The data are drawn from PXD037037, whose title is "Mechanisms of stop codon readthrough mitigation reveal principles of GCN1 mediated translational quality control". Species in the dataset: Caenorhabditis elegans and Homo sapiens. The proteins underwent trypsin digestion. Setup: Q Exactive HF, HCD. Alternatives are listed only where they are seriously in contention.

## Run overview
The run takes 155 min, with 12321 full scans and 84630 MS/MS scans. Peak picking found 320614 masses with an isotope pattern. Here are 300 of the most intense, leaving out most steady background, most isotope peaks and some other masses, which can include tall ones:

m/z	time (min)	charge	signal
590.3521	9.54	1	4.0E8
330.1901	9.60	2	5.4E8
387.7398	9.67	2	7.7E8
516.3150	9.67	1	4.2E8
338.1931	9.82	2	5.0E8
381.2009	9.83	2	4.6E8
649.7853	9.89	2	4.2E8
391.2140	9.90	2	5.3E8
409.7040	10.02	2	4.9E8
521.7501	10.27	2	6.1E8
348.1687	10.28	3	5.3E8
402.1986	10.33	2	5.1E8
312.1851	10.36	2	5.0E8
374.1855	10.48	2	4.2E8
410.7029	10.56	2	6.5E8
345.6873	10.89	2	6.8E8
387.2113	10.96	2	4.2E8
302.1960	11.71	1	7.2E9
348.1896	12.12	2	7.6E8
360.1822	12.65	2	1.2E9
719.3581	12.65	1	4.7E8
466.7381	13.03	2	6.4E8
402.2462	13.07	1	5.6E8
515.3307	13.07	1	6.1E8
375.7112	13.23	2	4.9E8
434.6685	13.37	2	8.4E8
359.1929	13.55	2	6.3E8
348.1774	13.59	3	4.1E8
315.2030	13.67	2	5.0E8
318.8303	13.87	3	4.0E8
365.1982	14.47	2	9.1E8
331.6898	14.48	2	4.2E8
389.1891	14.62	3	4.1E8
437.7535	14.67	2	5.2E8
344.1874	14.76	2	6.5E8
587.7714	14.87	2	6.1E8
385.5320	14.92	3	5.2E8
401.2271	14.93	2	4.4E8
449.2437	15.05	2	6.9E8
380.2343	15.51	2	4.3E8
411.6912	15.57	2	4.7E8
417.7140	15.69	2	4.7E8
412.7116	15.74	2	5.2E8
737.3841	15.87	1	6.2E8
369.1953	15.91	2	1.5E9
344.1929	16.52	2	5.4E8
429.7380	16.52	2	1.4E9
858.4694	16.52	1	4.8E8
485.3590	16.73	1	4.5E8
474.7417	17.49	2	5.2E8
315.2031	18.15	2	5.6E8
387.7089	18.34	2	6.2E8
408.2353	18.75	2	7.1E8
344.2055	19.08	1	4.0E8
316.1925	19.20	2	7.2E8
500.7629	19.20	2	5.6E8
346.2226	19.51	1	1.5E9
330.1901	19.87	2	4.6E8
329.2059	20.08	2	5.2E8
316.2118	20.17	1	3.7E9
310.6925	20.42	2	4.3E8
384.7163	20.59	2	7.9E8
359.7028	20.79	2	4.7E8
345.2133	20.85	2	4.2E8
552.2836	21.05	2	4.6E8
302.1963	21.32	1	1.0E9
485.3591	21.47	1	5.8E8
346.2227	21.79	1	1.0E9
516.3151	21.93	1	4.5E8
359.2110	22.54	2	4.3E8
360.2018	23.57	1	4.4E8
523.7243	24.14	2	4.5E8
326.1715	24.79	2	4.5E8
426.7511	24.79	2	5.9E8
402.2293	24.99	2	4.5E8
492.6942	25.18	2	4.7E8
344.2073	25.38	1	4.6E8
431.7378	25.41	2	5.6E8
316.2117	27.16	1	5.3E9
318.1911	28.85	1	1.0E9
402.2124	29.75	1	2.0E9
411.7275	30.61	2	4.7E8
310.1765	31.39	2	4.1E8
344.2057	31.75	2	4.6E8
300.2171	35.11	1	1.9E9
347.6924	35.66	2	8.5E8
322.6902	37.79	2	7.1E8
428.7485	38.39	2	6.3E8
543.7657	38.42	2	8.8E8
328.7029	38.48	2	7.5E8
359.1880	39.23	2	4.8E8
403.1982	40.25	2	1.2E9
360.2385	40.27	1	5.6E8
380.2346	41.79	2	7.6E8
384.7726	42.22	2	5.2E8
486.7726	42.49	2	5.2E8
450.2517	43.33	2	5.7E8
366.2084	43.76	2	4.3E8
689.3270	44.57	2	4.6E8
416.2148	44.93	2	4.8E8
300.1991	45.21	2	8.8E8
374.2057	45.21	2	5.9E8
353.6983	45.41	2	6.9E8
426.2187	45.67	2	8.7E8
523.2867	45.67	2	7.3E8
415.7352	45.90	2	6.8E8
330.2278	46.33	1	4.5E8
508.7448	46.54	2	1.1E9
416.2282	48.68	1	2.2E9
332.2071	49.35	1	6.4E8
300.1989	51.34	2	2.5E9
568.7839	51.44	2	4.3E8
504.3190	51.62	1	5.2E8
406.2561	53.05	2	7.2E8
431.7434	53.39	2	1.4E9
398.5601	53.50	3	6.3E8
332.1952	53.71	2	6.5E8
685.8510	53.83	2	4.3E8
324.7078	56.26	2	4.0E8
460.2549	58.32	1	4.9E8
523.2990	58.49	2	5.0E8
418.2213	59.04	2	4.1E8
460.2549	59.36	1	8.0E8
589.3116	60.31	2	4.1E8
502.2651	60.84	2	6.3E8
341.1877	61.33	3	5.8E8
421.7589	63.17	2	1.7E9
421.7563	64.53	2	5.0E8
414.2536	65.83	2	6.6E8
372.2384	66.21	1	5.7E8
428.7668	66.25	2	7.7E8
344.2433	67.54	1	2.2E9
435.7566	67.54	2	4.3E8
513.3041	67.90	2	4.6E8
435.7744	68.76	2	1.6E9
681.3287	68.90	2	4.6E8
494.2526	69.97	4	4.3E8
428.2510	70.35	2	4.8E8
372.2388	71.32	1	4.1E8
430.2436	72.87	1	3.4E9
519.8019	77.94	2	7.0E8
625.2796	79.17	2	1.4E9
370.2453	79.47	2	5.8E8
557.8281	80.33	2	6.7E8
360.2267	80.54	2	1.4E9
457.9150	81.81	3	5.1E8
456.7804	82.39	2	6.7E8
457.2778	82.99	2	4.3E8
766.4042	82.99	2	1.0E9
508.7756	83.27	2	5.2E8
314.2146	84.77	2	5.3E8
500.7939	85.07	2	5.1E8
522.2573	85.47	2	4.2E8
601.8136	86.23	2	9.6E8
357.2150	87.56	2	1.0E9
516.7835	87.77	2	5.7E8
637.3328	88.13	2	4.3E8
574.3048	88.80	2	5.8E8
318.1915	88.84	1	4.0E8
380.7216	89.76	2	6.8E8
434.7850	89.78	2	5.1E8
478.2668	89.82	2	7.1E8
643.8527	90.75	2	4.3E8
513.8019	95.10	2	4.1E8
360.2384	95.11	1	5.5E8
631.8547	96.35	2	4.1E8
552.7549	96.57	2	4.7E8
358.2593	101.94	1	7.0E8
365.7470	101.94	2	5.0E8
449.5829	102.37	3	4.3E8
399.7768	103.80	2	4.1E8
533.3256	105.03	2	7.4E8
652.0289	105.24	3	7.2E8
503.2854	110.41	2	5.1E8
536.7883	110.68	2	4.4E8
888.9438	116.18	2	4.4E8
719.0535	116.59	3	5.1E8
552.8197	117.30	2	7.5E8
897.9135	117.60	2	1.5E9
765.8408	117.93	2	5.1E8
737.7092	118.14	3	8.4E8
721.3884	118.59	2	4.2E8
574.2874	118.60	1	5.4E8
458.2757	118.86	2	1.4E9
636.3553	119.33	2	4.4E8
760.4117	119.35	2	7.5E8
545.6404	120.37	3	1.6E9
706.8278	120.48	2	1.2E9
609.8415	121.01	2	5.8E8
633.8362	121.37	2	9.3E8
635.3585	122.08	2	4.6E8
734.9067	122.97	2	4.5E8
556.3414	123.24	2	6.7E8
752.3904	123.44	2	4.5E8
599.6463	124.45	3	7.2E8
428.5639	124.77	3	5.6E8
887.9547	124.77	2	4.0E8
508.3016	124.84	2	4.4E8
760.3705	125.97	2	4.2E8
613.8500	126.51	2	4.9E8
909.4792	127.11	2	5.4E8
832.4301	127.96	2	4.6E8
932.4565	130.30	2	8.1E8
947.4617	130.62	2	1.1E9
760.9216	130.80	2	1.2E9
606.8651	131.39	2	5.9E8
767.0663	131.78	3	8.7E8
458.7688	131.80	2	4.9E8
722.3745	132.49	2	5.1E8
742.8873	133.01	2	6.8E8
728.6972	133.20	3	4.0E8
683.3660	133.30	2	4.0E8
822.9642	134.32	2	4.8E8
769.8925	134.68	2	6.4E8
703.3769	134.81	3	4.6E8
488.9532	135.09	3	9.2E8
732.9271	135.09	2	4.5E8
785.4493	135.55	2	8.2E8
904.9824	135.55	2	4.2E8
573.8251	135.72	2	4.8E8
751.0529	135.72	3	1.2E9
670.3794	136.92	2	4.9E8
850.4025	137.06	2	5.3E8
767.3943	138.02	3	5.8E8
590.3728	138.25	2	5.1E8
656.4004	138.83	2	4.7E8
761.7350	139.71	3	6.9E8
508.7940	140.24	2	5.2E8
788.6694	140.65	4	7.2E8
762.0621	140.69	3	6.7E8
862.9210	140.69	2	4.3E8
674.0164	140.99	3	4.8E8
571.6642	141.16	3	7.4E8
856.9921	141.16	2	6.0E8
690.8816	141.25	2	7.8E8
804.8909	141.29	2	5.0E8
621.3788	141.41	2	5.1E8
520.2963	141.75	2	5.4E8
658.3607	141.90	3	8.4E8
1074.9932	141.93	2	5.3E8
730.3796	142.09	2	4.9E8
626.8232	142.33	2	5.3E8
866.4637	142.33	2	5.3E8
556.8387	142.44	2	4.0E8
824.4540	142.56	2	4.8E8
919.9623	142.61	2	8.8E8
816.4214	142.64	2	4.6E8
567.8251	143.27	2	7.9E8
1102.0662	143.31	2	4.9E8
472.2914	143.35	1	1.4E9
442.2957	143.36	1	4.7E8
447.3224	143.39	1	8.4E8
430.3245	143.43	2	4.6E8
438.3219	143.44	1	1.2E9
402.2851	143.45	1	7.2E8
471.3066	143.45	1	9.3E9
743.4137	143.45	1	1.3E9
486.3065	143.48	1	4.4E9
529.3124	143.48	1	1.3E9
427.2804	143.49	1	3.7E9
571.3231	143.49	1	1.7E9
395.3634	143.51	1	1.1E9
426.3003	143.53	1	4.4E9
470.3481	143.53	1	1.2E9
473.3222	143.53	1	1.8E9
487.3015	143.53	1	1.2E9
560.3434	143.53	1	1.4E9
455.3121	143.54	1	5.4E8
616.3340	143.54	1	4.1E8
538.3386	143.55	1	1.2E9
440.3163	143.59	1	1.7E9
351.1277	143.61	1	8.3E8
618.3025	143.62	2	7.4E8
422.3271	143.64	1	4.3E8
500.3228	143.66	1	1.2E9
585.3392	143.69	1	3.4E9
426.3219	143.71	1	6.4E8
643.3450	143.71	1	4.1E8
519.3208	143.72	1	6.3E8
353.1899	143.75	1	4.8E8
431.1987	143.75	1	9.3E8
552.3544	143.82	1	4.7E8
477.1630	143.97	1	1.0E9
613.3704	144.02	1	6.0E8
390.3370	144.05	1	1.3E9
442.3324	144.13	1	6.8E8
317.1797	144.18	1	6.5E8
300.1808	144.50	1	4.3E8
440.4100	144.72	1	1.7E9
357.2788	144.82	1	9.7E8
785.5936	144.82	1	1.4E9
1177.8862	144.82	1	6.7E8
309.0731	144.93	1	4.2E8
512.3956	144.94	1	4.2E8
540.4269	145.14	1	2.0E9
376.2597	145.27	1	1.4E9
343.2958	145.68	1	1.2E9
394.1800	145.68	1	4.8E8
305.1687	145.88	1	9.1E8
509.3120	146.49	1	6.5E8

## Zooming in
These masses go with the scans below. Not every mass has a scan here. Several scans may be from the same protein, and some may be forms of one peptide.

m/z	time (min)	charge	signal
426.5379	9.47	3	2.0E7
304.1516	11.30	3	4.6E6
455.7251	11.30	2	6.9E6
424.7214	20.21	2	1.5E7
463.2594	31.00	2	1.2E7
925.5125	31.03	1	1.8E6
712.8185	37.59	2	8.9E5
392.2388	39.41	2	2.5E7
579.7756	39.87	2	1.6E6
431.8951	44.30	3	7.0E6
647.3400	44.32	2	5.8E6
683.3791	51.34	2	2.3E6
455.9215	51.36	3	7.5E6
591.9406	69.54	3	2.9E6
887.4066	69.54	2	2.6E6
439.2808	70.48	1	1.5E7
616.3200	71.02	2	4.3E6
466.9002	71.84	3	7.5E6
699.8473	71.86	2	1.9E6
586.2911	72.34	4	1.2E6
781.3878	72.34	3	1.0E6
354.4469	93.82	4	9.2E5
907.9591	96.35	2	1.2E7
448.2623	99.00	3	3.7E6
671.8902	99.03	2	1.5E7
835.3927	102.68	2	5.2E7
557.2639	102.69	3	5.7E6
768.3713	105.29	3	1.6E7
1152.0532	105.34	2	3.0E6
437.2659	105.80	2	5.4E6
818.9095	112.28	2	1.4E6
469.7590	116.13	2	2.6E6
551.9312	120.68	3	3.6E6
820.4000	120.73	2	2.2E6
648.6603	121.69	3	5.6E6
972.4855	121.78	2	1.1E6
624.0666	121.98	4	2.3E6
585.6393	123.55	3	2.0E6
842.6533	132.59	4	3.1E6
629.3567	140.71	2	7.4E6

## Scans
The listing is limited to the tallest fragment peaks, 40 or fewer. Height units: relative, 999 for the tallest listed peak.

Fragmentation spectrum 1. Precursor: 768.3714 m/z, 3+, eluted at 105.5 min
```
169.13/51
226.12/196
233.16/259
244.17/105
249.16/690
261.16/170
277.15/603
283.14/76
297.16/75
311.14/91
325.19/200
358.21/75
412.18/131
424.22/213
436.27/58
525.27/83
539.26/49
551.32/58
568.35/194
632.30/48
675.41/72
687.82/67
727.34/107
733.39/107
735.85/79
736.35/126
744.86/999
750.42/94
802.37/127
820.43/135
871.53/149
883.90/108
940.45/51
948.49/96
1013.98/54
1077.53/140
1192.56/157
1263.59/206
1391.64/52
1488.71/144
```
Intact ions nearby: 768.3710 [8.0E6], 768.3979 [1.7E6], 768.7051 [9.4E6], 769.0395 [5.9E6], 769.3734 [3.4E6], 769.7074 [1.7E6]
Assigned peaks:
m/z 733.39: y7
m/z 820.43: y8 +S
m/z 948.49: y9 +Q
m/z 1077.53: y10 +E
m/z 1192.56: y11 +D
m/z 1263.59: y12 +A
m/z 632.30: y12++
m/z 1488.71: y14 +PQ
m/z 744.86: y14++
m/z 802.37: y15++ +D
m/z 883.90: y16++ +Y
m/z 940.45: y17++ +L
m/z 1013.98: y18++ +F
m/z 277.15: b2 +LY
m/z 424.22: b3 +F
m/z 687.82: y13-NH3++
m/z 735.85: y14-H2O++
m/z 736.35: y14-NH3++
m/z 249.16: a2
m/z 226.12: internal PQ
m/z 233.16: internal FL-CO
m/z 261.16: internal FL
m/z 283.14: internal YF-CO
m/z 297.16: internal PQA
m/z 311.14: internal YF
m/z 412.18: internal DPQA
First choice: LYFLYDPQADEQSGTSGQRK
Confidence: 99%
From: Protein Skeletor (CELE_F20D1.3, Q93535)

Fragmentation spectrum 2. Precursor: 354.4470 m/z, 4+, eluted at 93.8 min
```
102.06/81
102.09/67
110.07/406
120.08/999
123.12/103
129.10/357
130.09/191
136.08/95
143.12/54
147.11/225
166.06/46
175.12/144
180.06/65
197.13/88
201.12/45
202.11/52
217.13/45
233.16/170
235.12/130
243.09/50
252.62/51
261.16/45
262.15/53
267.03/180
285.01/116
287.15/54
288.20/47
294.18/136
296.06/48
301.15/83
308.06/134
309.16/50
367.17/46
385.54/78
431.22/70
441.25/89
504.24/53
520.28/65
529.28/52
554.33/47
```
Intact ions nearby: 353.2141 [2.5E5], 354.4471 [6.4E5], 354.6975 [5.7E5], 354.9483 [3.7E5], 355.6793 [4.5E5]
Assigned peaks:
m/z 147.11: y1 +K
m/z 294.18: y2 +F
m/z 441.25: y3 +F
m/z 554.33: y4 +L
m/z 529.28: y8++
m/z 385.54: y9+++ +P
m/z 261.16: b2 +LF
m/z 431.22: b7++
m/z 129.10: y1-H2O
m/z 130.09: y1-NH3
m/z 520.28: y8-H2O++
m/z 233.16: a2
m/z 235.12: internal PH
m/z 367.17: internal HTQ
m/z 110.07: immonium H
m/z 120.08: immonium F
First choice: LFPHTQHLFFK
Confidence: 99%
From: BEN domain-containing protein (CELE_F12F6.1, G5EE62)

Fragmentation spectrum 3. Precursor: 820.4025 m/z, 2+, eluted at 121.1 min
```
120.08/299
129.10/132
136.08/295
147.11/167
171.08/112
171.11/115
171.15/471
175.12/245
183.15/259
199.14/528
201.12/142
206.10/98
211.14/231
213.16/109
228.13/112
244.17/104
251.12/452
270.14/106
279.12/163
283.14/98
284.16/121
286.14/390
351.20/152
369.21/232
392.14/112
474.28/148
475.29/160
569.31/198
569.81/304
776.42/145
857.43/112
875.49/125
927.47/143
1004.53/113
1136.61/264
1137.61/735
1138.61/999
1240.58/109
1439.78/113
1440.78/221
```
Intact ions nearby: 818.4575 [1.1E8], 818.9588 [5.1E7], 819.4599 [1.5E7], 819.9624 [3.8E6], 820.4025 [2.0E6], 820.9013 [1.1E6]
Assigned peaks:
m/z 147.11: y1 +K
m/z 776.42: y7
m/z 875.49: y8 +V
m/z 1004.53: y9 +E
m/z 279.12: b2 +MF
m/z 129.10: y1-H2O
m/z 251.12: a2
m/z 120.08: immonium F
First choice: MFEDLEVSEATLQK
Confidence: 90%
From: Spindle-defective protein 5 (spd-5, P91349)

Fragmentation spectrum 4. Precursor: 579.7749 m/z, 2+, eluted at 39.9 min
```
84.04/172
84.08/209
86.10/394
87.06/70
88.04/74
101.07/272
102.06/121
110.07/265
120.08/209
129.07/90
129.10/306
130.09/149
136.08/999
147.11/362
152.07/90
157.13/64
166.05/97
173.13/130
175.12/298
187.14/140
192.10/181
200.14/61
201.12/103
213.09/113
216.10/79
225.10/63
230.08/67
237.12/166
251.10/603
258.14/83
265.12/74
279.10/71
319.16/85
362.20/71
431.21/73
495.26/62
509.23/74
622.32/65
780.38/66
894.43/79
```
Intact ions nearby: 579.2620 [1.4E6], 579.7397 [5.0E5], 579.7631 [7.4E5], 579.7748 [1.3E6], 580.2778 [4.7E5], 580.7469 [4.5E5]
Assigned peaks:
m/z 147.11: y1 +K
m/z 780.38: y6
m/z 894.43: y7 +N
m/z 265.12: b2 +YT
m/z 129.10: y1-H2O
m/z 130.09: y1-NH3
m/z 258.14: y2-NH3
m/z 237.12: a2
m/z 84.04: immonium Q-NH3
m/z 84.08: immonium K-NH3
m/z 86.10: immonium L/I
m/z 87.06: immonium N
m/z 88.04: immonium D
m/z 101.07: immonium Q
m/z 136.08: immonium Y
First choice: YTNLDNYQK
Confidence: 90%
From: Neurotransmitter-gated ion-channel ligand-binding domain-containing protein (lgc-32, Q22588)

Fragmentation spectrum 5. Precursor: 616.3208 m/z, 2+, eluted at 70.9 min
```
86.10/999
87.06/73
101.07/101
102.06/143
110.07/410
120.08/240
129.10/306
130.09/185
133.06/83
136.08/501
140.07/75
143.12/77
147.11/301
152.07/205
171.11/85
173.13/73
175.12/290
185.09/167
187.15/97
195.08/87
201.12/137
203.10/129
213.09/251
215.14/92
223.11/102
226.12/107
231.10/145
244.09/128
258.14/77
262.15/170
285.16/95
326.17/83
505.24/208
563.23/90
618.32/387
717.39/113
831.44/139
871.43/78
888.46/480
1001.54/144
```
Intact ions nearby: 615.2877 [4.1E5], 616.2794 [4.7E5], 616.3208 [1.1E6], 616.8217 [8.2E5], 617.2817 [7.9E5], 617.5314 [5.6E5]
Assigned peaks:
m/z 175.12: y1 +R
m/z 262.15: y2 +S
m/z 505.24: y4 +NE
m/z 618.32: y5 +I
m/z 717.39: y6 +V
m/z 831.44: y7 +N
m/z 888.46: y8 +G
m/z 1001.54: y9 +I
m/z 231.10: b2 +ET
m/z 871.43: y8-NH3
m/z 213.09: b2-H2O
m/z 326.17: b3-H2O
m/z 102.06: a1
m/z 203.10: a2
m/z 143.12: internal IG-CO
m/z 171.11: internal IG
m/z 187.15: internal TI-CO
m/z 215.14: internal TI
m/z 244.09: internal NE
m/z 285.16: internal IGN
m/z 86.10: immonium L/I
m/z 87.06: immonium N
First choice: ETIGNVINESR
Confidence: 99%
From: Spindle-defective protein 5 (spd-5, P91349)

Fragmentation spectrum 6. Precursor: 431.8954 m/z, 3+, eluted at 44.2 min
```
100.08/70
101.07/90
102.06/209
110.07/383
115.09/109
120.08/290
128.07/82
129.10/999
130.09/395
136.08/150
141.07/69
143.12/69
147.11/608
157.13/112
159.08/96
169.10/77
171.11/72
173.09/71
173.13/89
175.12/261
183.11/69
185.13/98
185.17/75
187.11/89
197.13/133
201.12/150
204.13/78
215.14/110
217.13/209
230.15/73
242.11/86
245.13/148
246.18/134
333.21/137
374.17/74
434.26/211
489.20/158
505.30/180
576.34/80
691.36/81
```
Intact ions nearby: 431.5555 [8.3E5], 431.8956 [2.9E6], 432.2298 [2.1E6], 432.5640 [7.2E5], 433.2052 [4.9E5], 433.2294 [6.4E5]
Assigned peaks:
m/z 147.11: y1 +K
m/z 246.18: y2 +V
m/z 333.21: y3 +S
m/z 434.26: y4 +T
m/z 505.30: y5 +A
m/z 576.34: y6 +A
m/z 691.36: y7 +D
m/z 230.15: b2 +TK
m/z 129.10: y1-H2O
m/z 130.09: y1-NH3
m/z 374.17: internal PFE
m/z 489.20: internal PFED
m/z 102.06: immonium E
m/z 120.08: immonium F
First choice: TKPFEDAATSVK
Confidence: 99%
From: Chitinase-like protein C25A8.4 (cht-3, Q18143)

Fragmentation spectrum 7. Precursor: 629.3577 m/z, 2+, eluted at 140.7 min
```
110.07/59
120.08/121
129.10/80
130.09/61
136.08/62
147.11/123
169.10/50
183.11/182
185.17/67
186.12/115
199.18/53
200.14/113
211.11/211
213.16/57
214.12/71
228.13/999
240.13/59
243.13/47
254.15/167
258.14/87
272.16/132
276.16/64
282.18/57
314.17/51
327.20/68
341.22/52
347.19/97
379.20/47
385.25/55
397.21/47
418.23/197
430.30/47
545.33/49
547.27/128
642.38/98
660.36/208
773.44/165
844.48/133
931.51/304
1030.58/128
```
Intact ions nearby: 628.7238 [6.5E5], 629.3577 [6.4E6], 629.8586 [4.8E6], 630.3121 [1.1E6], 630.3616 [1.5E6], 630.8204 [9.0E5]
Assigned peaks:
m/z 147.11: y1 +K
m/z 276.16: y2 +E
m/z 347.19: y3 +A
m/z 418.23: y4 +A
m/z 547.27: y5 +E
m/z 660.36: y6 +L
m/z 773.44: y7 +I
m/z 844.48: y8 +A
m/z 931.51: y9 +S
m/z 1030.58: y10 +V
m/z 228.13: b2 +LN
m/z 327.20: b3 +V
m/z 129.10: y1-H2O
m/z 130.09: y1-NH3
m/z 258.14: y2-H2O
m/z 211.11: b2-NH3
m/z 397.21: b4-NH3
m/z 200.14: a2
m/z 186.12: internal NV-CO
m/z 214.12: internal NV
m/z 243.13: internal LE
m/z 254.15: internal SAI-H2O
m/z 272.16: internal SAI
m/z 314.17: internal LEA
First choice: LNVSAILEAAEK
Confidence: 99%
From: Spindle-defective protein 5 (spd-5, P91349)

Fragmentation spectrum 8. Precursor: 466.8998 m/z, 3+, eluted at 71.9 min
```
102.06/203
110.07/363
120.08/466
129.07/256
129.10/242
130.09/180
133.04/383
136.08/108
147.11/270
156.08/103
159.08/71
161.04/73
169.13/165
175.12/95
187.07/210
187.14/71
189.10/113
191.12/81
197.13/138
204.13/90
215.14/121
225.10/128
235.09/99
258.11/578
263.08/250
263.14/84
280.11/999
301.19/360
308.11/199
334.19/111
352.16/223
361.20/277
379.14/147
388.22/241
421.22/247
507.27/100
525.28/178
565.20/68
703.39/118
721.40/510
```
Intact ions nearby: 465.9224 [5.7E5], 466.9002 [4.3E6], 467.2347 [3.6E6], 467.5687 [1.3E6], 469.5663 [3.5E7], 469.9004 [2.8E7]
Assigned peaks:
m/z 147.11: y1 +K
m/z 204.13: y2 +G
m/z 301.19: y3 +P
m/z 388.22: y4 +S
m/z 525.28: y5 +H
m/z 263.14: y5++
m/z 721.40: y7 +PV
m/z 361.20: y7++
m/z 308.11: b2 +C[+57.0215]F
m/z 379.14: b3 +A
m/z 565.20: b5 +GE
m/z 129.10: y1-H2O
m/z 130.09: y1-NH3
m/z 507.27: y5-H2O
m/z 703.39: y7-H2O
m/z 133.04: a1
m/z 280.11: a2
m/z 129.07: internal AG
m/z 159.08: internal GE-CO
m/z 169.13: internal PV-CO
m/z 187.07: internal GE
m/z 197.13: internal PV
m/z 225.10: internal HS
m/z 258.11: internal AGE
m/z 334.19: internal PVH
m/z 421.22: internal PVHS
m/z 102.06: immonium E
m/z 110.07: immonium H
m/z 120.08: immonium F
First choice: C[+57.0215]FAGEIPVHSPGK
Confidence: 99%
From: Protein Skeletor (CELE_F20D1.3, Q93535)

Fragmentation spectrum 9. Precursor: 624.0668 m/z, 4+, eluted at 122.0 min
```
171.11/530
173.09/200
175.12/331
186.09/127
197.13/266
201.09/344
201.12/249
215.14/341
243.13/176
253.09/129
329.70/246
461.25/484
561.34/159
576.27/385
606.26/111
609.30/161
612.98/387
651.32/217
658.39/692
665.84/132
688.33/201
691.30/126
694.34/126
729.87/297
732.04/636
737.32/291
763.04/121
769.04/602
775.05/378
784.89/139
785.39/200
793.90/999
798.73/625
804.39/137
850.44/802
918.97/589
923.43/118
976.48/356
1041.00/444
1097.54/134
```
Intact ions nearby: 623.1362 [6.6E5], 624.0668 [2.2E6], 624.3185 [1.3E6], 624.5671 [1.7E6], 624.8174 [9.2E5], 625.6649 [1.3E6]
Assigned peaks:
m/z 175.12: y1 +R
m/z 461.25: y4 +QSA
m/z 576.27: y5 +D
m/z 691.30: y6 +D
m/z 804.39: y7 +L
m/z 609.30: y10++ +RQE
m/z 665.84: y11++ +L
m/z 729.87: y12++ +Q
m/z 793.90: y13++ +Q
m/z 850.44: y14++ +I
m/z 918.97: y15++ +H
m/z 612.98: y15+++
m/z 976.48: y16++ +D
m/z 651.32: y16+++
m/z 1041.00: y17++ +E
m/z 694.34: y17+++
m/z 732.04: y18+++ +L
m/z 775.05: y19+++ +E
m/z 798.73: y20+++ +A
m/z 171.11: b2 +VA
m/z 784.89: y13-H2O++
m/z 785.39: y13-NH3++
m/z 173.09: internal AE-CO
m/z 201.09: internal AE
m/z 215.14: internal EL-CO
m/z 243.13: internal EL
m/z 253.09: internal DH
First choice: VAELEDHIQQLRQELDDQSAR
Confidence: 99%
From: Spindle-defective protein 5 (spd-5, P91349)

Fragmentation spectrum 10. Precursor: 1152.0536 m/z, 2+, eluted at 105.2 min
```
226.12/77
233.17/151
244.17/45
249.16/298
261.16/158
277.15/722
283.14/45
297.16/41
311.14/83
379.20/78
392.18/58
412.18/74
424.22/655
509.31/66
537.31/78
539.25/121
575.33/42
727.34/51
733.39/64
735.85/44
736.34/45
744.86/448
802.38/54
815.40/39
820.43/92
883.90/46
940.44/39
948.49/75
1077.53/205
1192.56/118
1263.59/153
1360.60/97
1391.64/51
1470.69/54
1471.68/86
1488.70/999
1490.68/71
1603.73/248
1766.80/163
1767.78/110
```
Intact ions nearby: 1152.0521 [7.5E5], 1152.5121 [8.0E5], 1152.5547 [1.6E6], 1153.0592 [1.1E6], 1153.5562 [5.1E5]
The same neutral mass as scan 1, in a different charge state and at about the same time. Recurring here: that scan's y10, y11, y12, y14, y14++, y15++, y16++ and y17++.
Assigned peaks:
m/z 575.33: y5
m/z 733.39: y7 +GT
m/z 820.43: y8 +S
m/z 948.49: y9 +Q
m/z 1077.53: y10 +E
m/z 1192.56: y11 +D
m/z 1263.59: y12 +A
m/z 1391.64: y13 +Q
m/z 1488.70: y14 +P
m/z 744.86: y14++
m/z 1603.73: y15 +D
m/z 802.38: y15++
m/z 1766.80: y16 +Y
m/z 883.90: y16++
m/z 940.44: y17++ +L
m/z 277.15: b2 +LY
m/z 424.22: b3 +F
m/z 537.31: b4 +L
m/z 815.40: b6 +YD
m/z 1470.69: y14-H2O
m/z 1471.68: y14-NH3
m/z 735.85: y14-H2O++
m/z 736.34: y14-NH3++
m/z 249.16: a2
m/z 509.31: a4
m/z 226.12: internal PQ
m/z 233.17: internal FL-CO
m/z 261.16: internal FL
m/z 283.14: internal YF-CO
m/z 297.16: internal PQA
m/z 311.14: internal YF
m/z 392.18: internal LYD
m/z 412.18: internal DPQA
m/z 539.25: internal FLYD
First choice: LYFLYDPQADEQSGTSGQRK
Confidence: 99%
From: Protein Skeletor (CELE_F20D1.3, Q93535)

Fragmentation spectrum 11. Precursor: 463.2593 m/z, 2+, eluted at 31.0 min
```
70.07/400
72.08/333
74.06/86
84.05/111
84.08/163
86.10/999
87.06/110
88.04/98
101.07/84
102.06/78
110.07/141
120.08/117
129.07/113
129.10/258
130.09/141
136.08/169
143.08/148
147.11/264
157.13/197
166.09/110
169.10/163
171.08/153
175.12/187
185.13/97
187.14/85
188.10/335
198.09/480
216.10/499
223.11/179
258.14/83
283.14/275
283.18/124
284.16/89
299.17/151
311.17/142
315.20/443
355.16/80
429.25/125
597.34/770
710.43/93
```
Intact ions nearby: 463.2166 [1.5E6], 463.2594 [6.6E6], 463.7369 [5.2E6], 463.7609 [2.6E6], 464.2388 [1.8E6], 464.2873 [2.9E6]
Assigned peaks:
m/z 147.11: y1 +K
m/z 315.20: y3 +PA
m/z 429.25: y4 +N
m/z 597.34: y6 +PA
m/z 299.17: y6++
m/z 710.43: y7 +I
m/z 216.10: b2 +NT
m/z 129.10: y1-H2O
m/z 130.09: y1-NH3
m/z 198.09: b2-H2O
m/z 311.17: b3-H2O
m/z 87.06: a1
m/z 188.10: a2
m/z 169.10: internal PA
m/z 283.14: internal PAN
m/z 70.07: immonium P
m/z 74.06: immonium T
m/z 84.08: immonium K-NH3
m/z 86.10: immonium L/I
First choice: NTIPANPAK
Confidence: 99%
From: Chitinase-like protein C25A8.4 (cht-3, Q18143)

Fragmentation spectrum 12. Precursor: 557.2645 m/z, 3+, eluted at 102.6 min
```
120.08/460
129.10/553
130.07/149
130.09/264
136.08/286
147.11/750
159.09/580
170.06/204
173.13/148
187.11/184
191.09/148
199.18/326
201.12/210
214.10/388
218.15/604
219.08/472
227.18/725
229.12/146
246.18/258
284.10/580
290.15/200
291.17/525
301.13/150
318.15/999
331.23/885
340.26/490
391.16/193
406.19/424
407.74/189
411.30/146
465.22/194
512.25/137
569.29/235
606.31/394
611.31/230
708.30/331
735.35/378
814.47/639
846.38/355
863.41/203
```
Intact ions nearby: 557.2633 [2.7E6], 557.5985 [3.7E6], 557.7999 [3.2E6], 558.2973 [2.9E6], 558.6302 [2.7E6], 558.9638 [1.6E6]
Assigned peaks:
m/z 147.11: y1 +K
m/z 291.17: y3 +GS
m/z 406.19: y4 +D
m/z 606.31: y6 +SI
m/z 735.35: y7 +E
m/z 863.41: y8 +Q
m/z 219.08: b2 +M[+15.9949]A
m/z 318.15: b3 +V
m/z 465.22: b4 +F
m/z 708.30: b6 +QD
m/z 129.10: y1-H2O
m/z 130.09: y1-NH3
m/z 846.38: y8-NH3
m/z 191.09: a2
m/z 290.15: a3
m/z 173.13: internal SI-CO
m/z 201.12: internal SI
m/z 229.12: internal ID
m/z 391.16: internal FQD
m/z 120.08: immonium F
First choice: M[+15.9949]AVFQDVQESIDGSK
Confidence: 99%
From: Protein Skeletor (CELE_F20D1.3, Q93535)

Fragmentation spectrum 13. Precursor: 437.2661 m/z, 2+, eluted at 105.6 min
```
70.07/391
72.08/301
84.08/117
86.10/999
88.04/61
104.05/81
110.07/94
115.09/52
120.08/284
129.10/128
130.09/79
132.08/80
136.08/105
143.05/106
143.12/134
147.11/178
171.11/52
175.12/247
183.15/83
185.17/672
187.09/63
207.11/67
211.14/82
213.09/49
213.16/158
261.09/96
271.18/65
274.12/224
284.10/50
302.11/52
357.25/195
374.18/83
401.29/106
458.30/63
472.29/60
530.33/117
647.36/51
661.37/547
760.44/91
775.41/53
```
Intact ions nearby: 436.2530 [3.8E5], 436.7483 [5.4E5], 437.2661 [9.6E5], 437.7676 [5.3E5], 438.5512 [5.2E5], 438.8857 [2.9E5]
Assigned peaks:
m/z 175.12: y1 +R
m/z 401.29: y3 +LI
m/z 530.33: y4 +E
m/z 661.37: y5 +M
m/z 760.44: y6 +V
m/z 213.16: b2 +LV
m/z 271.18: y2-NH3
m/z 185.17: a2
m/z 261.09: internal ME
m/z 374.18: internal MEL
m/z 72.08: immonium V
m/z 86.10: immonium L/I
m/z 104.05: immonium M
First choice: LVMELIR
Confidence: 99%
From: Chitinase-like protein C25A8.4 (cht-3, Q18143)

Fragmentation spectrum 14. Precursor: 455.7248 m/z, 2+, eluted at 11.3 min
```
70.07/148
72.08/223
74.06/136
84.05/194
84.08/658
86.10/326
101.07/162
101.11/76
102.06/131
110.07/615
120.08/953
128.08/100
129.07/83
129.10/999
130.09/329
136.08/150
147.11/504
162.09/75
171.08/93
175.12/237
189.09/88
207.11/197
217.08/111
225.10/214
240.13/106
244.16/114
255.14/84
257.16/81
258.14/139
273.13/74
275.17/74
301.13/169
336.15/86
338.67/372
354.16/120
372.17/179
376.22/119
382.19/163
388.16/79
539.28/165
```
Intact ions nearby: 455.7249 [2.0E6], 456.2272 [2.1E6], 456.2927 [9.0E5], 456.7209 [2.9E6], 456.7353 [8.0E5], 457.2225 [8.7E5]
Assigned peaks:
m/z 147.11: y1 +K
m/z 275.17: y2 +Q
m/z 376.22: y3 +T
m/z 539.28: y4 +Y
m/z 338.67: y5++ +H
m/z 382.19: y6++ +S
m/z 372.17: b3 +FSH
m/z 129.10: y1-H2O
m/z 130.09: y1-NH3
m/z 257.16: y2-H2O
m/z 258.14: y2-NH3
m/z 354.16: b3-H2O
m/z 207.11: a2
m/z 225.10: internal SH
m/z 273.13: internal HY-CO
m/z 301.13: internal HY
m/z 388.16: internal SHY
m/z 74.06: immonium T
m/z 84.05: immonium Q-NH3
m/z 84.08: immonium K-NH3
m/z 101.07: immonium Q
m/z 101.11: immonium K
m/z 110.07: immonium H
m/z 120.08: immonium F
m/z 136.08: immonium Y
First choice: FSHYTQK
Confidence: 99%
From: Chitinase-like protein C25A8.4 (cht-3, Q18143)

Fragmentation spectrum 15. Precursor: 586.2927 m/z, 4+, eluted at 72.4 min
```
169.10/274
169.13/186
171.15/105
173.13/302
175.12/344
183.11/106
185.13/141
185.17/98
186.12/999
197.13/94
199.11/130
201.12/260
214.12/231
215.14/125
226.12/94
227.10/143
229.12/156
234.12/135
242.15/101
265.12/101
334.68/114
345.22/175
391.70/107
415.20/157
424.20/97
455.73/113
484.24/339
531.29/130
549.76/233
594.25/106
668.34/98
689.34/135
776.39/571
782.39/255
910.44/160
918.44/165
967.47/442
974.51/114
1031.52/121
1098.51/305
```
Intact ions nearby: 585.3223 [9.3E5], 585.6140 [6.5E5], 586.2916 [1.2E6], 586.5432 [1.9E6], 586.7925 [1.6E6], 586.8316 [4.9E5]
Assigned peaks:
m/z 175.12: y1 +R
m/z 345.22: y3 +VA
m/z 531.29: y5 +AD
m/z 668.34: y6 +H
m/z 334.68: y6++
m/z 782.39: y8 +GG
m/z 391.70: y8++
m/z 455.73: y10++ +GA
m/z 967.47: y11 +G
m/z 484.24: y11++
m/z 1098.51: y12 +M
m/z 549.76: y12++
m/z 214.12: b2 +NV
m/z 186.12: a2
m/z 169.13: internal VP-CO
m/z 185.13: internal AI
m/z 197.13: internal VP
m/z 199.11: internal PT
m/z 226.12: internal PQ
First choice: NVPTHGPQAASAIMGGAGGHADVAR
Confidence: 90%
From: Cleavage stimulation factor (Q18907)

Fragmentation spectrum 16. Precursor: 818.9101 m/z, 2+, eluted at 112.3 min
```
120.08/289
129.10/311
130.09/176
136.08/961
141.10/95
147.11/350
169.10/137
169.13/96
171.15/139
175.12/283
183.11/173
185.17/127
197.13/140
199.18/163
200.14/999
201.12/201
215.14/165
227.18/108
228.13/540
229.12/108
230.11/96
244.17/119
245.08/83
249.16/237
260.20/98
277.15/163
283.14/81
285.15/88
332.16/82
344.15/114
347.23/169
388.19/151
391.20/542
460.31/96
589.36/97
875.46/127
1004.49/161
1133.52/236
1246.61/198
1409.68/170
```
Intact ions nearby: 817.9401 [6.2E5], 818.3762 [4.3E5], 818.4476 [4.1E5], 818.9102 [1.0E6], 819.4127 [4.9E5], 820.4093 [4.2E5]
Assigned peaks:
m/z 147.11: y1 +K
m/z 260.20: y2 +I
m/z 347.23: y3 +S
m/z 460.31: y4 +I
m/z 589.36: y5 +E
m/z 1004.49: y9
m/z 1133.52: y10 +E
m/z 1246.61: y11 +L
m/z 1409.68: y12 +Y
m/z 228.13: b2 +NL
m/z 391.20: b3 +Y
m/z 129.10: y1-H2O
m/z 130.09: y1-NH3
m/z 200.14: a2
m/z 183.11: internal IS-H2O
m/z 201.12: internal IS
m/z 245.08: internal DE
m/z 249.16: internal LY-CO
m/z 277.15: internal LY
m/z 136.08: immonium Y
First choice: NLYLEENGDEISIK
Confidence: 99%
From: Translation initiation factor eIF2B subunit epsilon (eif-2bepsilon, Q18994)

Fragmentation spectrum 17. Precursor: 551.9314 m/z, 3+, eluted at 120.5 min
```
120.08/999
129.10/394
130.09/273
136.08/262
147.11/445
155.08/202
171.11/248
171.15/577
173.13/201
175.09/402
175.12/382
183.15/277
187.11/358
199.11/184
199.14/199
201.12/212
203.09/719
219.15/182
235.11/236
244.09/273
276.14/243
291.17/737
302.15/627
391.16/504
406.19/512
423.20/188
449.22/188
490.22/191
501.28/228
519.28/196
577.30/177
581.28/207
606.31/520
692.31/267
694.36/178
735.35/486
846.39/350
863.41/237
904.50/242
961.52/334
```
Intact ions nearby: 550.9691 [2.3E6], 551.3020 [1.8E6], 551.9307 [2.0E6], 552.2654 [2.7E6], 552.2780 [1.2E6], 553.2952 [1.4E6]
Relative to scan 12, the neutral mass is about 16.00 Da lighter. Shared peaks include that scan's y1, y3, y4, y6, y7 and y8. Moved by the same mass: scan 12's b2 to 203.09, b3 to 302.15, b4 to 449.22, b6 to 692.31.
Assigned peaks:
m/z 147.11: y1 +K
m/z 291.17: y3 +GS
m/z 406.19: y4 +D
m/z 519.28: y5 +I
m/z 606.31: y6 +S
m/z 735.35: y7 +E
m/z 863.41: y8 +Q
m/z 203.09: b2 +MA
m/z 302.15: b3 +V
m/z 449.22: b4 +F
m/z 692.31: b6 +QD
m/z 129.10: y1-H2O
m/z 130.09: y1-NH3
m/z 846.39: y8-NH3
m/z 423.20: y8-H2O++
m/z 175.09: a2
m/z 171.11: internal AV
m/z 173.13: internal SI-CO
m/z 201.12: internal SI
m/z 244.09: internal QD
m/z 276.14: internal FQ
m/z 391.16: internal FQD
m/z 120.08: immonium F
First choice: MAVFQDVQESIDGSK
Confidence: 99%
From: Protein Skeletor (CELE_F20D1.3, Q93535)

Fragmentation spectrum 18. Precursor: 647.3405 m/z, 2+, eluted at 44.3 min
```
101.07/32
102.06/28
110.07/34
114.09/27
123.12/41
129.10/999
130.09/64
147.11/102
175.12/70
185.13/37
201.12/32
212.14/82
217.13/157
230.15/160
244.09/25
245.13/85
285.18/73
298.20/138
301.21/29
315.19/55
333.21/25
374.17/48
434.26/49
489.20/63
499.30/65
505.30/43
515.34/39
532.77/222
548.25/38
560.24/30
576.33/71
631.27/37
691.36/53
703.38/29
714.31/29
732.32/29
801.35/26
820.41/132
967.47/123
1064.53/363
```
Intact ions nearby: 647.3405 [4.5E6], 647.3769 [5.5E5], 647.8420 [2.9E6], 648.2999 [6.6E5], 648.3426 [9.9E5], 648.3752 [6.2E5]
The same neutral mass as scan 6, at another charge and at about the same time. Recurring here: that scan's b2, y1, y3, y4, y5, y6 and y7.
Assigned peaks:
m/z 147.11: y1 +K
m/z 333.21: y3 +SV
m/z 434.26: y4 +T
m/z 505.30: y5 +A
m/z 576.33: y6 +A
m/z 691.36: y7 +D
m/z 820.41: y8 +E
m/z 967.47: y9 +F
m/z 1064.53: y10 +P
m/z 532.77: y10++
m/z 230.15: b2 +TK
m/z 129.10: y1-H2O
m/z 130.09: y1-NH3
m/z 212.14: b2-H2O
m/z 374.17: internal PFE
m/z 489.20: internal PFED
m/z 560.24: internal PFEDA
m/z 631.27: internal PFEDAA
m/z 102.06: immonium E
First choice: TKPFEDAATSVK
Confidence: 99%
From: Chitinase-like protein C25A8.4 (cht-3, Q18143)

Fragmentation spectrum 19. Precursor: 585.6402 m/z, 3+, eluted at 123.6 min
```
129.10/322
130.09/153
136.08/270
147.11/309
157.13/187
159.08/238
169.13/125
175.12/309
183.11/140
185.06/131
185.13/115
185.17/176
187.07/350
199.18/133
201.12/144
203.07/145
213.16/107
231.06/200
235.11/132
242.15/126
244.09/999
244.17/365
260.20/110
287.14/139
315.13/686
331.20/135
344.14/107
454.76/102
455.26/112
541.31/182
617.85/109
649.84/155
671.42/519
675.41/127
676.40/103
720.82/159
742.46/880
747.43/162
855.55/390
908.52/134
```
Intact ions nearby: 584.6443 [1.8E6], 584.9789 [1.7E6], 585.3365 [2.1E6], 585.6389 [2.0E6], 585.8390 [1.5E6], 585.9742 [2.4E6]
Assigned peaks:
m/z 147.11: y1 +K
m/z 244.17: y2 +P
m/z 331.20: y3 +S
m/z 908.52: y8
m/z 454.76: y8++
m/z 649.84: y12++
m/z 231.06: b2 +DD
m/z 344.14: b3 +I
m/z 129.10: y1-H2O
m/z 130.09: y1-NH3
m/z 617.85: y12-CH4SO++
m/z 203.07: a2
m/z 455.26: y8++ iso1
First choice: DDILGM[+15.9949]SVHVEVLSPK
Confidence: 90%
From: Translation initiation factor eIF2B subunit epsilon (eif-2bepsilon, Q18994)

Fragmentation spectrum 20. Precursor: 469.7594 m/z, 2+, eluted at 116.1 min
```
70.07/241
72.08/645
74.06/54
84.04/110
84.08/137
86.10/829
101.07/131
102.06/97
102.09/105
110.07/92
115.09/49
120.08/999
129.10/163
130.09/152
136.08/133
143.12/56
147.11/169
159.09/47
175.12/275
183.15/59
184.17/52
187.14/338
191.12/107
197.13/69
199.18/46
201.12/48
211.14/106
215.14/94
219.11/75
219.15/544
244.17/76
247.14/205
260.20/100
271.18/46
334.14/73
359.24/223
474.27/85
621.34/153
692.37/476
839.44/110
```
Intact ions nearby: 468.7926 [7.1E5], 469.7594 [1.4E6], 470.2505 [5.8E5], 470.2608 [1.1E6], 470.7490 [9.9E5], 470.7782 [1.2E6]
Assigned peaks:
m/z 175.12: y1 +R
m/z 359.24: y3 +AL
m/z 474.27: y4 +D
m/z 621.34: y5 +F
m/z 692.37: y6 +A
m/z 839.44: y7 +F
m/z 247.14: b2 +VF
m/z 271.18: y2-NH3
m/z 219.15: a2
m/z 191.12: internal FA-CO
m/z 219.11: internal FA
m/z 334.14: internal AFD
m/z 72.08: immonium V
m/z 86.10: immonium L/I
m/z 120.08: immonium F
First choice: VFAFDALR
Confidence: 99%
From: Chitinase-like protein C25A8.4 (cht-3, Q18143)

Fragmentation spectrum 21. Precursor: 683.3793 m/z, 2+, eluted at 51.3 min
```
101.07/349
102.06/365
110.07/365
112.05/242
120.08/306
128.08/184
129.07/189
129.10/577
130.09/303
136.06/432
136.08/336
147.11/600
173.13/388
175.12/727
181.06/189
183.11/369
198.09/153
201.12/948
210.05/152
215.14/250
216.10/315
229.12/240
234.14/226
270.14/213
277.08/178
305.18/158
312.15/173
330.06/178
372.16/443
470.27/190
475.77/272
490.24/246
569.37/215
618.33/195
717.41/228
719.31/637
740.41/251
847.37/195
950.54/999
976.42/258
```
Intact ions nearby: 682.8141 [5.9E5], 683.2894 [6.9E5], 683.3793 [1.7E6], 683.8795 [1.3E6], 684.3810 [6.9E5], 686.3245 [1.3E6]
Assigned peaks:
m/z 147.11: y1 +K
m/z 234.14: y2 +S
m/z 470.27: y4 +HV
m/z 740.41: y7 +GNV
m/z 950.54: y9 +PI
m/z 475.77: y9++
m/z 201.12: b2 +LS
m/z 129.10: y1-H2O
m/z 130.09: y1-NH3
m/z 183.11: b2-H2O
m/z 270.14: b3-H2O
m/z 173.13: a2
m/z 198.09: internal SQ-H2O
m/z 216.10: internal SQ
m/z 618.33: internal PIGNVH
m/z 101.07: immonium Q
m/z 110.07: immonium H
First choice: LSSQPIGNVHVSK
Confidence: 99%
From: Translation initiation factor eIF2B subunit epsilon (eif-2bepsilon, Q18994)

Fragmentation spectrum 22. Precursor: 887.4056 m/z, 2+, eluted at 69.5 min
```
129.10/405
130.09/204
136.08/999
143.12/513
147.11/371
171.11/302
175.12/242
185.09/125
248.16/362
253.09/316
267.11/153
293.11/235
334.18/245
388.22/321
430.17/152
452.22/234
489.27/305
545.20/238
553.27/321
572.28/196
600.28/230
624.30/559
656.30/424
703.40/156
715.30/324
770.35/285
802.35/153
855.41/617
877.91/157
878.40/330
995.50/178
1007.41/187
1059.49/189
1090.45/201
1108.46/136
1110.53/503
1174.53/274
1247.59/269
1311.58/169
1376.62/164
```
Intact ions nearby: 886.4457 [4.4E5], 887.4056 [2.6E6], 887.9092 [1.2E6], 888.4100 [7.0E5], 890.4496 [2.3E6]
Assigned peaks:
m/z 147.11: y1 +K
m/z 248.16: y2 +T
m/z 452.22: y4 +GM[+15.9949]
m/z 553.27: y5 +T
m/z 1059.49: y9
m/z 1174.53: y10 +D
m/z 1311.58: y11 +H
m/z 656.30: y11++
m/z 802.35: y13++ +YE
m/z 171.11: b2 +AV
m/z 334.18: b3 +Y
m/z 600.28: b5 +EH
m/z 715.30: b6 +D
m/z 1007.41: b8 +YE
m/z 1108.46: b9 +T
m/z 129.10: y1-H2O
m/z 130.09: y1-NH3
m/z 388.22: y4-CH4SO
m/z 489.27: y5-CH4SO
m/z 703.40: y7-CH4SO
m/z 995.50: y9-CH4SO
m/z 1110.53: y10-CH4SO
m/z 1247.59: y11-CH4SO
m/z 624.30: y11-CH4SO++
m/z 770.35: y13-CH4SO++
m/z 1090.45: b9-H2O
m/z 143.12: a2
m/z 572.28: a5
m/z 855.41: prec-CH4SO++
m/z 878.40: prec-H2O++
m/z 253.09: internal HD
m/z 267.11: internal EH
m/z 293.11: internal YE
m/z 430.17: internal YEH
m/z 545.20: internal YEHD
m/z 136.08: immonium Y
First choice: AVYEHDYETLTGM[+15.9949]TK
Confidence: 99%
From: Chitinase-like protein C25A8.4 (cht-3, Q18143)

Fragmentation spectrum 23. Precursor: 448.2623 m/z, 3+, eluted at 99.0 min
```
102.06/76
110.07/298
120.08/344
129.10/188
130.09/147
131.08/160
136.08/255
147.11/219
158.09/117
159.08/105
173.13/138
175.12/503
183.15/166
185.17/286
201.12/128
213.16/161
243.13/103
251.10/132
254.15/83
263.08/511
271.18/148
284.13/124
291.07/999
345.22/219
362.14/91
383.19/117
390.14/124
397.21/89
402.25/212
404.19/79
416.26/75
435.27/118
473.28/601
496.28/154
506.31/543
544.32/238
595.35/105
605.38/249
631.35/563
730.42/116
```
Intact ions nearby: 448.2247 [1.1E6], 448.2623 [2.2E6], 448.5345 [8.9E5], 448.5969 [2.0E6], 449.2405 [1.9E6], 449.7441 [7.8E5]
Assigned peaks:
m/z 175.12: y1 +R
m/z 345.22: y3 +GL
m/z 416.26: y4 +A
m/z 473.28: y5 +G
m/z 544.32: y6 +A
m/z 631.35: y7 +S
m/z 730.42: y8 +V
m/z 213.16: b2 +VL
m/z 158.09: y1-NH3
m/z 271.18: y2-NH3
m/z 496.28: b5-H2O
m/z 595.35: b6-H2O
m/z 185.17: a2
m/z 102.06: immonium E
First choice: VLEATVVSAGAGLR
Confidence: 99%
From: 10 kDa heat shock protein, mitochondrial (CELE_Y22D7AL.10, Q965Q1)

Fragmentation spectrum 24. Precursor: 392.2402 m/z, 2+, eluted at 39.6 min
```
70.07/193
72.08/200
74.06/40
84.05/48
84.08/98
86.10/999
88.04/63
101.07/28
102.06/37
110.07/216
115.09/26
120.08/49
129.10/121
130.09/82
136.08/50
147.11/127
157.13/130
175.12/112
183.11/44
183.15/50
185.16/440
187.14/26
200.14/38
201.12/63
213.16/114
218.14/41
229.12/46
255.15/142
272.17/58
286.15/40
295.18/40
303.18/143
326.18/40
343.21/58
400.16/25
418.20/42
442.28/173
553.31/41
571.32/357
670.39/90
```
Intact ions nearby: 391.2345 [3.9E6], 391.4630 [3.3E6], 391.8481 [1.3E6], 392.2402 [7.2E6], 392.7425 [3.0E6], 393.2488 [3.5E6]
Assigned peaks:
m/z 175.12: y1 +R
m/z 272.17: y2 +P
m/z 343.21: y3 +A
m/z 442.28: y4 +V
m/z 571.32: y5 +E
m/z 670.39: y6 +V
m/z 213.16: b2 +IV
m/z 255.15: y2-NH3
m/z 326.18: y3-NH3
m/z 553.31: y5-H2O
m/z 185.16: a2
m/z 201.12: internal VE-CO
m/z 229.12: internal VE
m/z 70.07: immonium P
m/z 72.08: immonium V
m/z 84.05: immonium E-H2O
m/z 86.10: immonium L/I
m/z 102.06: immonium E
First choice: IVEVAPR
Confidence: 99%
From: Chitinase-like protein C25A8.4 (cht-3, Q18143)

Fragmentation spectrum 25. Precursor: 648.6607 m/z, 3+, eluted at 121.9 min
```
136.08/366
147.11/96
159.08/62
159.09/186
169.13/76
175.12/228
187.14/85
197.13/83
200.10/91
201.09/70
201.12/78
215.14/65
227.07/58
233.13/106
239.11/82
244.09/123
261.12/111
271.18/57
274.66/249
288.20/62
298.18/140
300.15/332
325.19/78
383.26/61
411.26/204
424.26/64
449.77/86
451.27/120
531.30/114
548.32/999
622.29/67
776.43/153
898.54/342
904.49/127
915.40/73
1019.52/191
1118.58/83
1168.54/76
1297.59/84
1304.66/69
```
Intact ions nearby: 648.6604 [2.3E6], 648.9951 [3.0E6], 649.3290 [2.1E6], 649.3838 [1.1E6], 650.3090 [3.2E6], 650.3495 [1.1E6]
Assigned peaks:
m/z 175.12: y1 +R
m/z 288.20: y2 +L
m/z 451.27: y3 +Y
m/z 548.32: y4 +P
m/z 274.66: y4++
m/z 776.43: y6 +EV
m/z 904.49: y8 +GA
m/z 1019.52: y9 +D
m/z 1118.58: y10 +V
m/z 1304.66: y11 +W
m/z 1168.54: b12
m/z 1297.59: b13 +E
m/z 271.18: y2-NH3
m/z 531.30: y4-NH3
m/z 622.29: b7-H2O
m/z 159.08: internal GT
m/z 169.13: internal VP-CO
m/z 197.13: internal VP
m/z 201.09: internal AE
m/z 201.12: internal VT
m/z 233.13: internal PY-CO
m/z 239.11: internal TH
m/z 244.09: internal DGA
m/z 261.12: internal PY
m/z 300.15: internal AEV
m/z 136.08: immonium Y
m/z 159.09: immonium W
First choice: SGTGVTHWVDGAEVPYLR
Confidence: 99%
From: Chitinase-like protein C25A8.4 (cht-3, Q18143)

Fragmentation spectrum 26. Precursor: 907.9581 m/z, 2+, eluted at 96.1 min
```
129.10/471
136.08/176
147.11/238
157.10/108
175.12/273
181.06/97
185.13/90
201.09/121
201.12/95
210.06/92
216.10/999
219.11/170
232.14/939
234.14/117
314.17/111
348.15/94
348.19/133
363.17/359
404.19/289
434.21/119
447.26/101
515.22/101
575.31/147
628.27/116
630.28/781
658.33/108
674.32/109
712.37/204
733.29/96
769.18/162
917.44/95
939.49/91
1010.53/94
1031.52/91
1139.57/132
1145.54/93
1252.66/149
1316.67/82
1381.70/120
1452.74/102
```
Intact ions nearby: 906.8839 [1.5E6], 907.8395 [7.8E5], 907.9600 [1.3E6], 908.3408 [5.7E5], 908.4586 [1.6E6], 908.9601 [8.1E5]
Assigned peaks:
m/z 147.11: y1 +K
m/z 234.14: y2 +S
m/z 348.19: y3 +N
m/z 447.26: y4 +V
m/z 575.31: y5 +Q
m/z 712.37: y6 +H
m/z 939.49: y8 +NL
m/z 1010.53: y9 +A
m/z 1139.57: y10 +E
m/z 1252.66: y11 +L
m/z 1381.70: y12 +E
m/z 1452.74: y13 +A
m/z 216.10: b2 +SQ
m/z 363.17: b3 +F
m/z 434.21: b4 +A
m/z 129.10: y1-H2O
m/z 314.17: internal AEL
First choice: SQFAELEANLHQVNSK
Confidence: 99%
From: Spindle-defective protein 5 (spd-5, P91349)

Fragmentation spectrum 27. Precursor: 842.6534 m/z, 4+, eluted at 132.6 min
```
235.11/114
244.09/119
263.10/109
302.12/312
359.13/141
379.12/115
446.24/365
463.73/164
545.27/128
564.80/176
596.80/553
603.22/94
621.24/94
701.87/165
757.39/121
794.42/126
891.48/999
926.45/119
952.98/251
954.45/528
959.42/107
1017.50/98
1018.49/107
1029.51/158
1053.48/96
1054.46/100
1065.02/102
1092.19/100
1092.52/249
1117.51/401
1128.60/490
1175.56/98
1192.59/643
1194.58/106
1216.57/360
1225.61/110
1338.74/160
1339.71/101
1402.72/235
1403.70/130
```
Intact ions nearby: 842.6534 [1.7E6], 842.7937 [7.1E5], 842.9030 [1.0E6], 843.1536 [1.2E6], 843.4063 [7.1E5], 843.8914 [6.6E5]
Assigned peaks:
m/z 794.42: y7
m/z 891.48: y8 +P
m/z 446.24: y8++
m/z 1192.59: y11 +P[+15.9949]GM
m/z 596.80: y11++
m/z 1402.72: y13 +PL
m/z 701.87: y13++
m/z 954.45: b9
m/z 1117.51: b10 +Y
m/z 1216.57: b11 +V
m/z 1175.56: y11-NH3
m/z 757.39: y14-NH3++
m/z 926.45: a9
m/z 235.11: internal DF-CO
m/z 244.09: internal DQ
m/z 263.10: internal DF
m/z 302.12: internal P[+15.9949]GM
m/z 359.13: internal WGD
First choice: LTAC[+57.0215]HSGNIYVWGDFDQPLP[+15.9949]GMPPNGTHLR isolated at M+1
Confidence: 40%
Lower-ranked matches: LTAC[+57.0215]HSGNIYVWGDFDQPLPGM[+15.9949]PPNGTHLR isolated at M+1, probability 15%
The fragments leave the site open.
From: Protein Skeletor (CELE_F20D1.3, Q93535), if the peptide is right

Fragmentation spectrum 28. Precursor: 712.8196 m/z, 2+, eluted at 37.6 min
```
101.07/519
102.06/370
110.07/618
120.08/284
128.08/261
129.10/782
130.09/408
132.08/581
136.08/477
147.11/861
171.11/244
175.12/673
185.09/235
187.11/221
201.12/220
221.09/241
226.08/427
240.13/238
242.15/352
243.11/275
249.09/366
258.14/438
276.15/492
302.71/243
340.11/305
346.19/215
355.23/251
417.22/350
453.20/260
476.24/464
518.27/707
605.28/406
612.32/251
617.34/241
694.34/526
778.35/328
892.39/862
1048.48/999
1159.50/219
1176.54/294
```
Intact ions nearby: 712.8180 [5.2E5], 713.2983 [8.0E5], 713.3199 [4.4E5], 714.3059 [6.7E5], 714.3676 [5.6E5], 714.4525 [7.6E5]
Assigned peaks:
m/z 175.12: y1 +R
m/z 346.19: y3 +GN
m/z 417.22: y4 +A
m/z 518.27: y5 +T
m/z 617.34: y6 +V
m/z 892.39: y8 +N[+0.9840]C[+57.0215]
m/z 1048.48: y10 +GV
m/z 1176.54: y11 +Q
m/z 249.09: b2 +M[+15.9949]T
m/z 1159.50: y11-NH3
m/z 185.09: b2-CH4SO
m/z 221.09: a2
m/z 243.11: internal AGN
m/z 101.07: immonium Q
First choice: M[+15.9949]TQGVN[+0.9840]C[+57.0215]VTAGNR
Confidence: 90%
From: Chitinase-like protein C25A8.4 (cht-3, Q18143)

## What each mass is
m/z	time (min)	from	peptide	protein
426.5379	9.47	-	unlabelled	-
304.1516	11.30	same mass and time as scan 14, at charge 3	FSHYTQK	cht-3
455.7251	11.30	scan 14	FSHYTQK	cht-3
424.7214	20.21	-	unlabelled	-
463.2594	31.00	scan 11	NTIPANPAK	cht-3
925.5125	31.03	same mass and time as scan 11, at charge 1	NTIPANPAK	cht-3
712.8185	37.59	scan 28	M[+15.9949]TQGVN[+0.9840]C[+57.0215]VTAGNR	cht-3
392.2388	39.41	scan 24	IVEVAPR	cht-3
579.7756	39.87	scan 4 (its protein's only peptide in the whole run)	YTNLDNYQK	lgc-32 (rests on one peptide)
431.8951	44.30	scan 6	TKPFEDAATSVK	cht-3
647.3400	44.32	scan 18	TKPFEDAATSVK	cht-3
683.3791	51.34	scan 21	LSSQPIGNVHVSK	eif-2bepsilon
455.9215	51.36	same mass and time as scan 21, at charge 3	LSSQPIGNVHVSK	eif-2bepsilon
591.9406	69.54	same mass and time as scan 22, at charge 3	AVYEHDYETLTGM[+15.9949]TK	cht-3
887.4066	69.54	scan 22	AVYEHDYETLTGM[+15.9949]TK	cht-3
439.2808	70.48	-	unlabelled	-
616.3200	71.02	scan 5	ETIGNVINESR	spd-5
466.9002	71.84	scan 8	C[+57.0215]FAGEIPVHSPGK	Protein Skeletor (Q93535)
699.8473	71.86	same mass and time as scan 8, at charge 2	C[+57.0215]FAGEIPVHSPGK	Protein Skeletor (Q93535)
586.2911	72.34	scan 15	NVPTHGPQAASAIMGGAGGHADVAR	Cleavage stimulation factor (Q18907)
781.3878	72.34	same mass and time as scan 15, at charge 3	NVPTHGPQAASAIMGGAGGHADVAR	Cleavage stimulation factor (Q18907)
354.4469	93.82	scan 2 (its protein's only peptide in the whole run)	LFPHTQHLFFK	BEN domain-containing protein (G5EE62) (rests on one peptide)
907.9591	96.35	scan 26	SQFAELEANLHQVNSK	spd-5
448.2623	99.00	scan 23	VLEATVVSAGAGLR	10 kDa heat shock protein, mitochondrial (Q965Q1)
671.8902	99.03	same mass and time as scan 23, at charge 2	VLEATVVSAGAGLR	10 kDa heat shock protein, mitochondrial (Q965Q1)
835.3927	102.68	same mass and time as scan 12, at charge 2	M[+15.9949]AVFQDVQESIDGSK	Protein Skeletor (Q93535)
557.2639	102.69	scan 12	M[+15.9949]AVFQDVQESIDGSK	Protein Skeletor (Q93535)
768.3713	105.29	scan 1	LYFLYDPQADEQSGTSGQRK	Protein Skeletor (Q93535)
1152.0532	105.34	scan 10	LYFLYDPQADEQSGTSGQRK	Protein Skeletor (Q93535)
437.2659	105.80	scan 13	LVMELIR	cht-3
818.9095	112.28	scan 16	NLYLEENGDEISIK	eif-2bepsilon
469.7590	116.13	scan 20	VFAFDALR	cht-3
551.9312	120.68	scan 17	MAVFQDVQESIDGSK	Protein Skeletor (Q93535)
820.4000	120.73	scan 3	MFEDLEVSEATLQK	spd-5
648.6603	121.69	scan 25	SGTGVTHWVDGAEVPYLR	cht-3
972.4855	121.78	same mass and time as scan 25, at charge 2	SGTGVTHWVDGAEVPYLR	cht-3
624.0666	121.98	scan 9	VAELEDHIQQLRQELDDQSAR	spd-5
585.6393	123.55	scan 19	DDILGM[+15.9949]SVHVEVLSPK	eif-2bepsilon
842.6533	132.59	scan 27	LTAC[+57.0215]HSGNIYVWGDFDQPLP[+15.9949]GMPPNGTHLR isolated at M+1 (only a guess)	Protein Skeletor (Q93535), if the peptide is right
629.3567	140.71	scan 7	LNVSAILEAAEK	spd-5

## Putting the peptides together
- Scans 1, 8, 10, 12 and 17: 3 peptides of Protein Skeletor (CELE_F20D1.3, Q93535). These scans cover residues 28-62 and 76-88 of its 463 residues. Scan 27 may belong here too.
- Scans 3, 5, 7, 9 and 26: 5 peptides of Spindle-defective protein 5 (spd-5, P91349). These scans cover residues 222-242, 632-643, 745-758, 768-783 and 1095-1105 of its 1198 residues.
- Scans 6, 11, 13, 14, 18, 20, 22, 24, 25 and 28: 9 peptides of Chitinase-like protein C25A8.4 (cht-3, Q18143). These scans cover residues 106-117, 172-179, 356-371, 433-439, 648-665, 894-900 and 980-1007 of its 1067 residues.
- Scans 16, 19 and 21: 3 peptides of Translation initiation factor eIF2B subunit epsilon (eif-2bepsilon, Q18994). These scans cover residues 244-259, 303-316 and 431-443 of its 666 residues.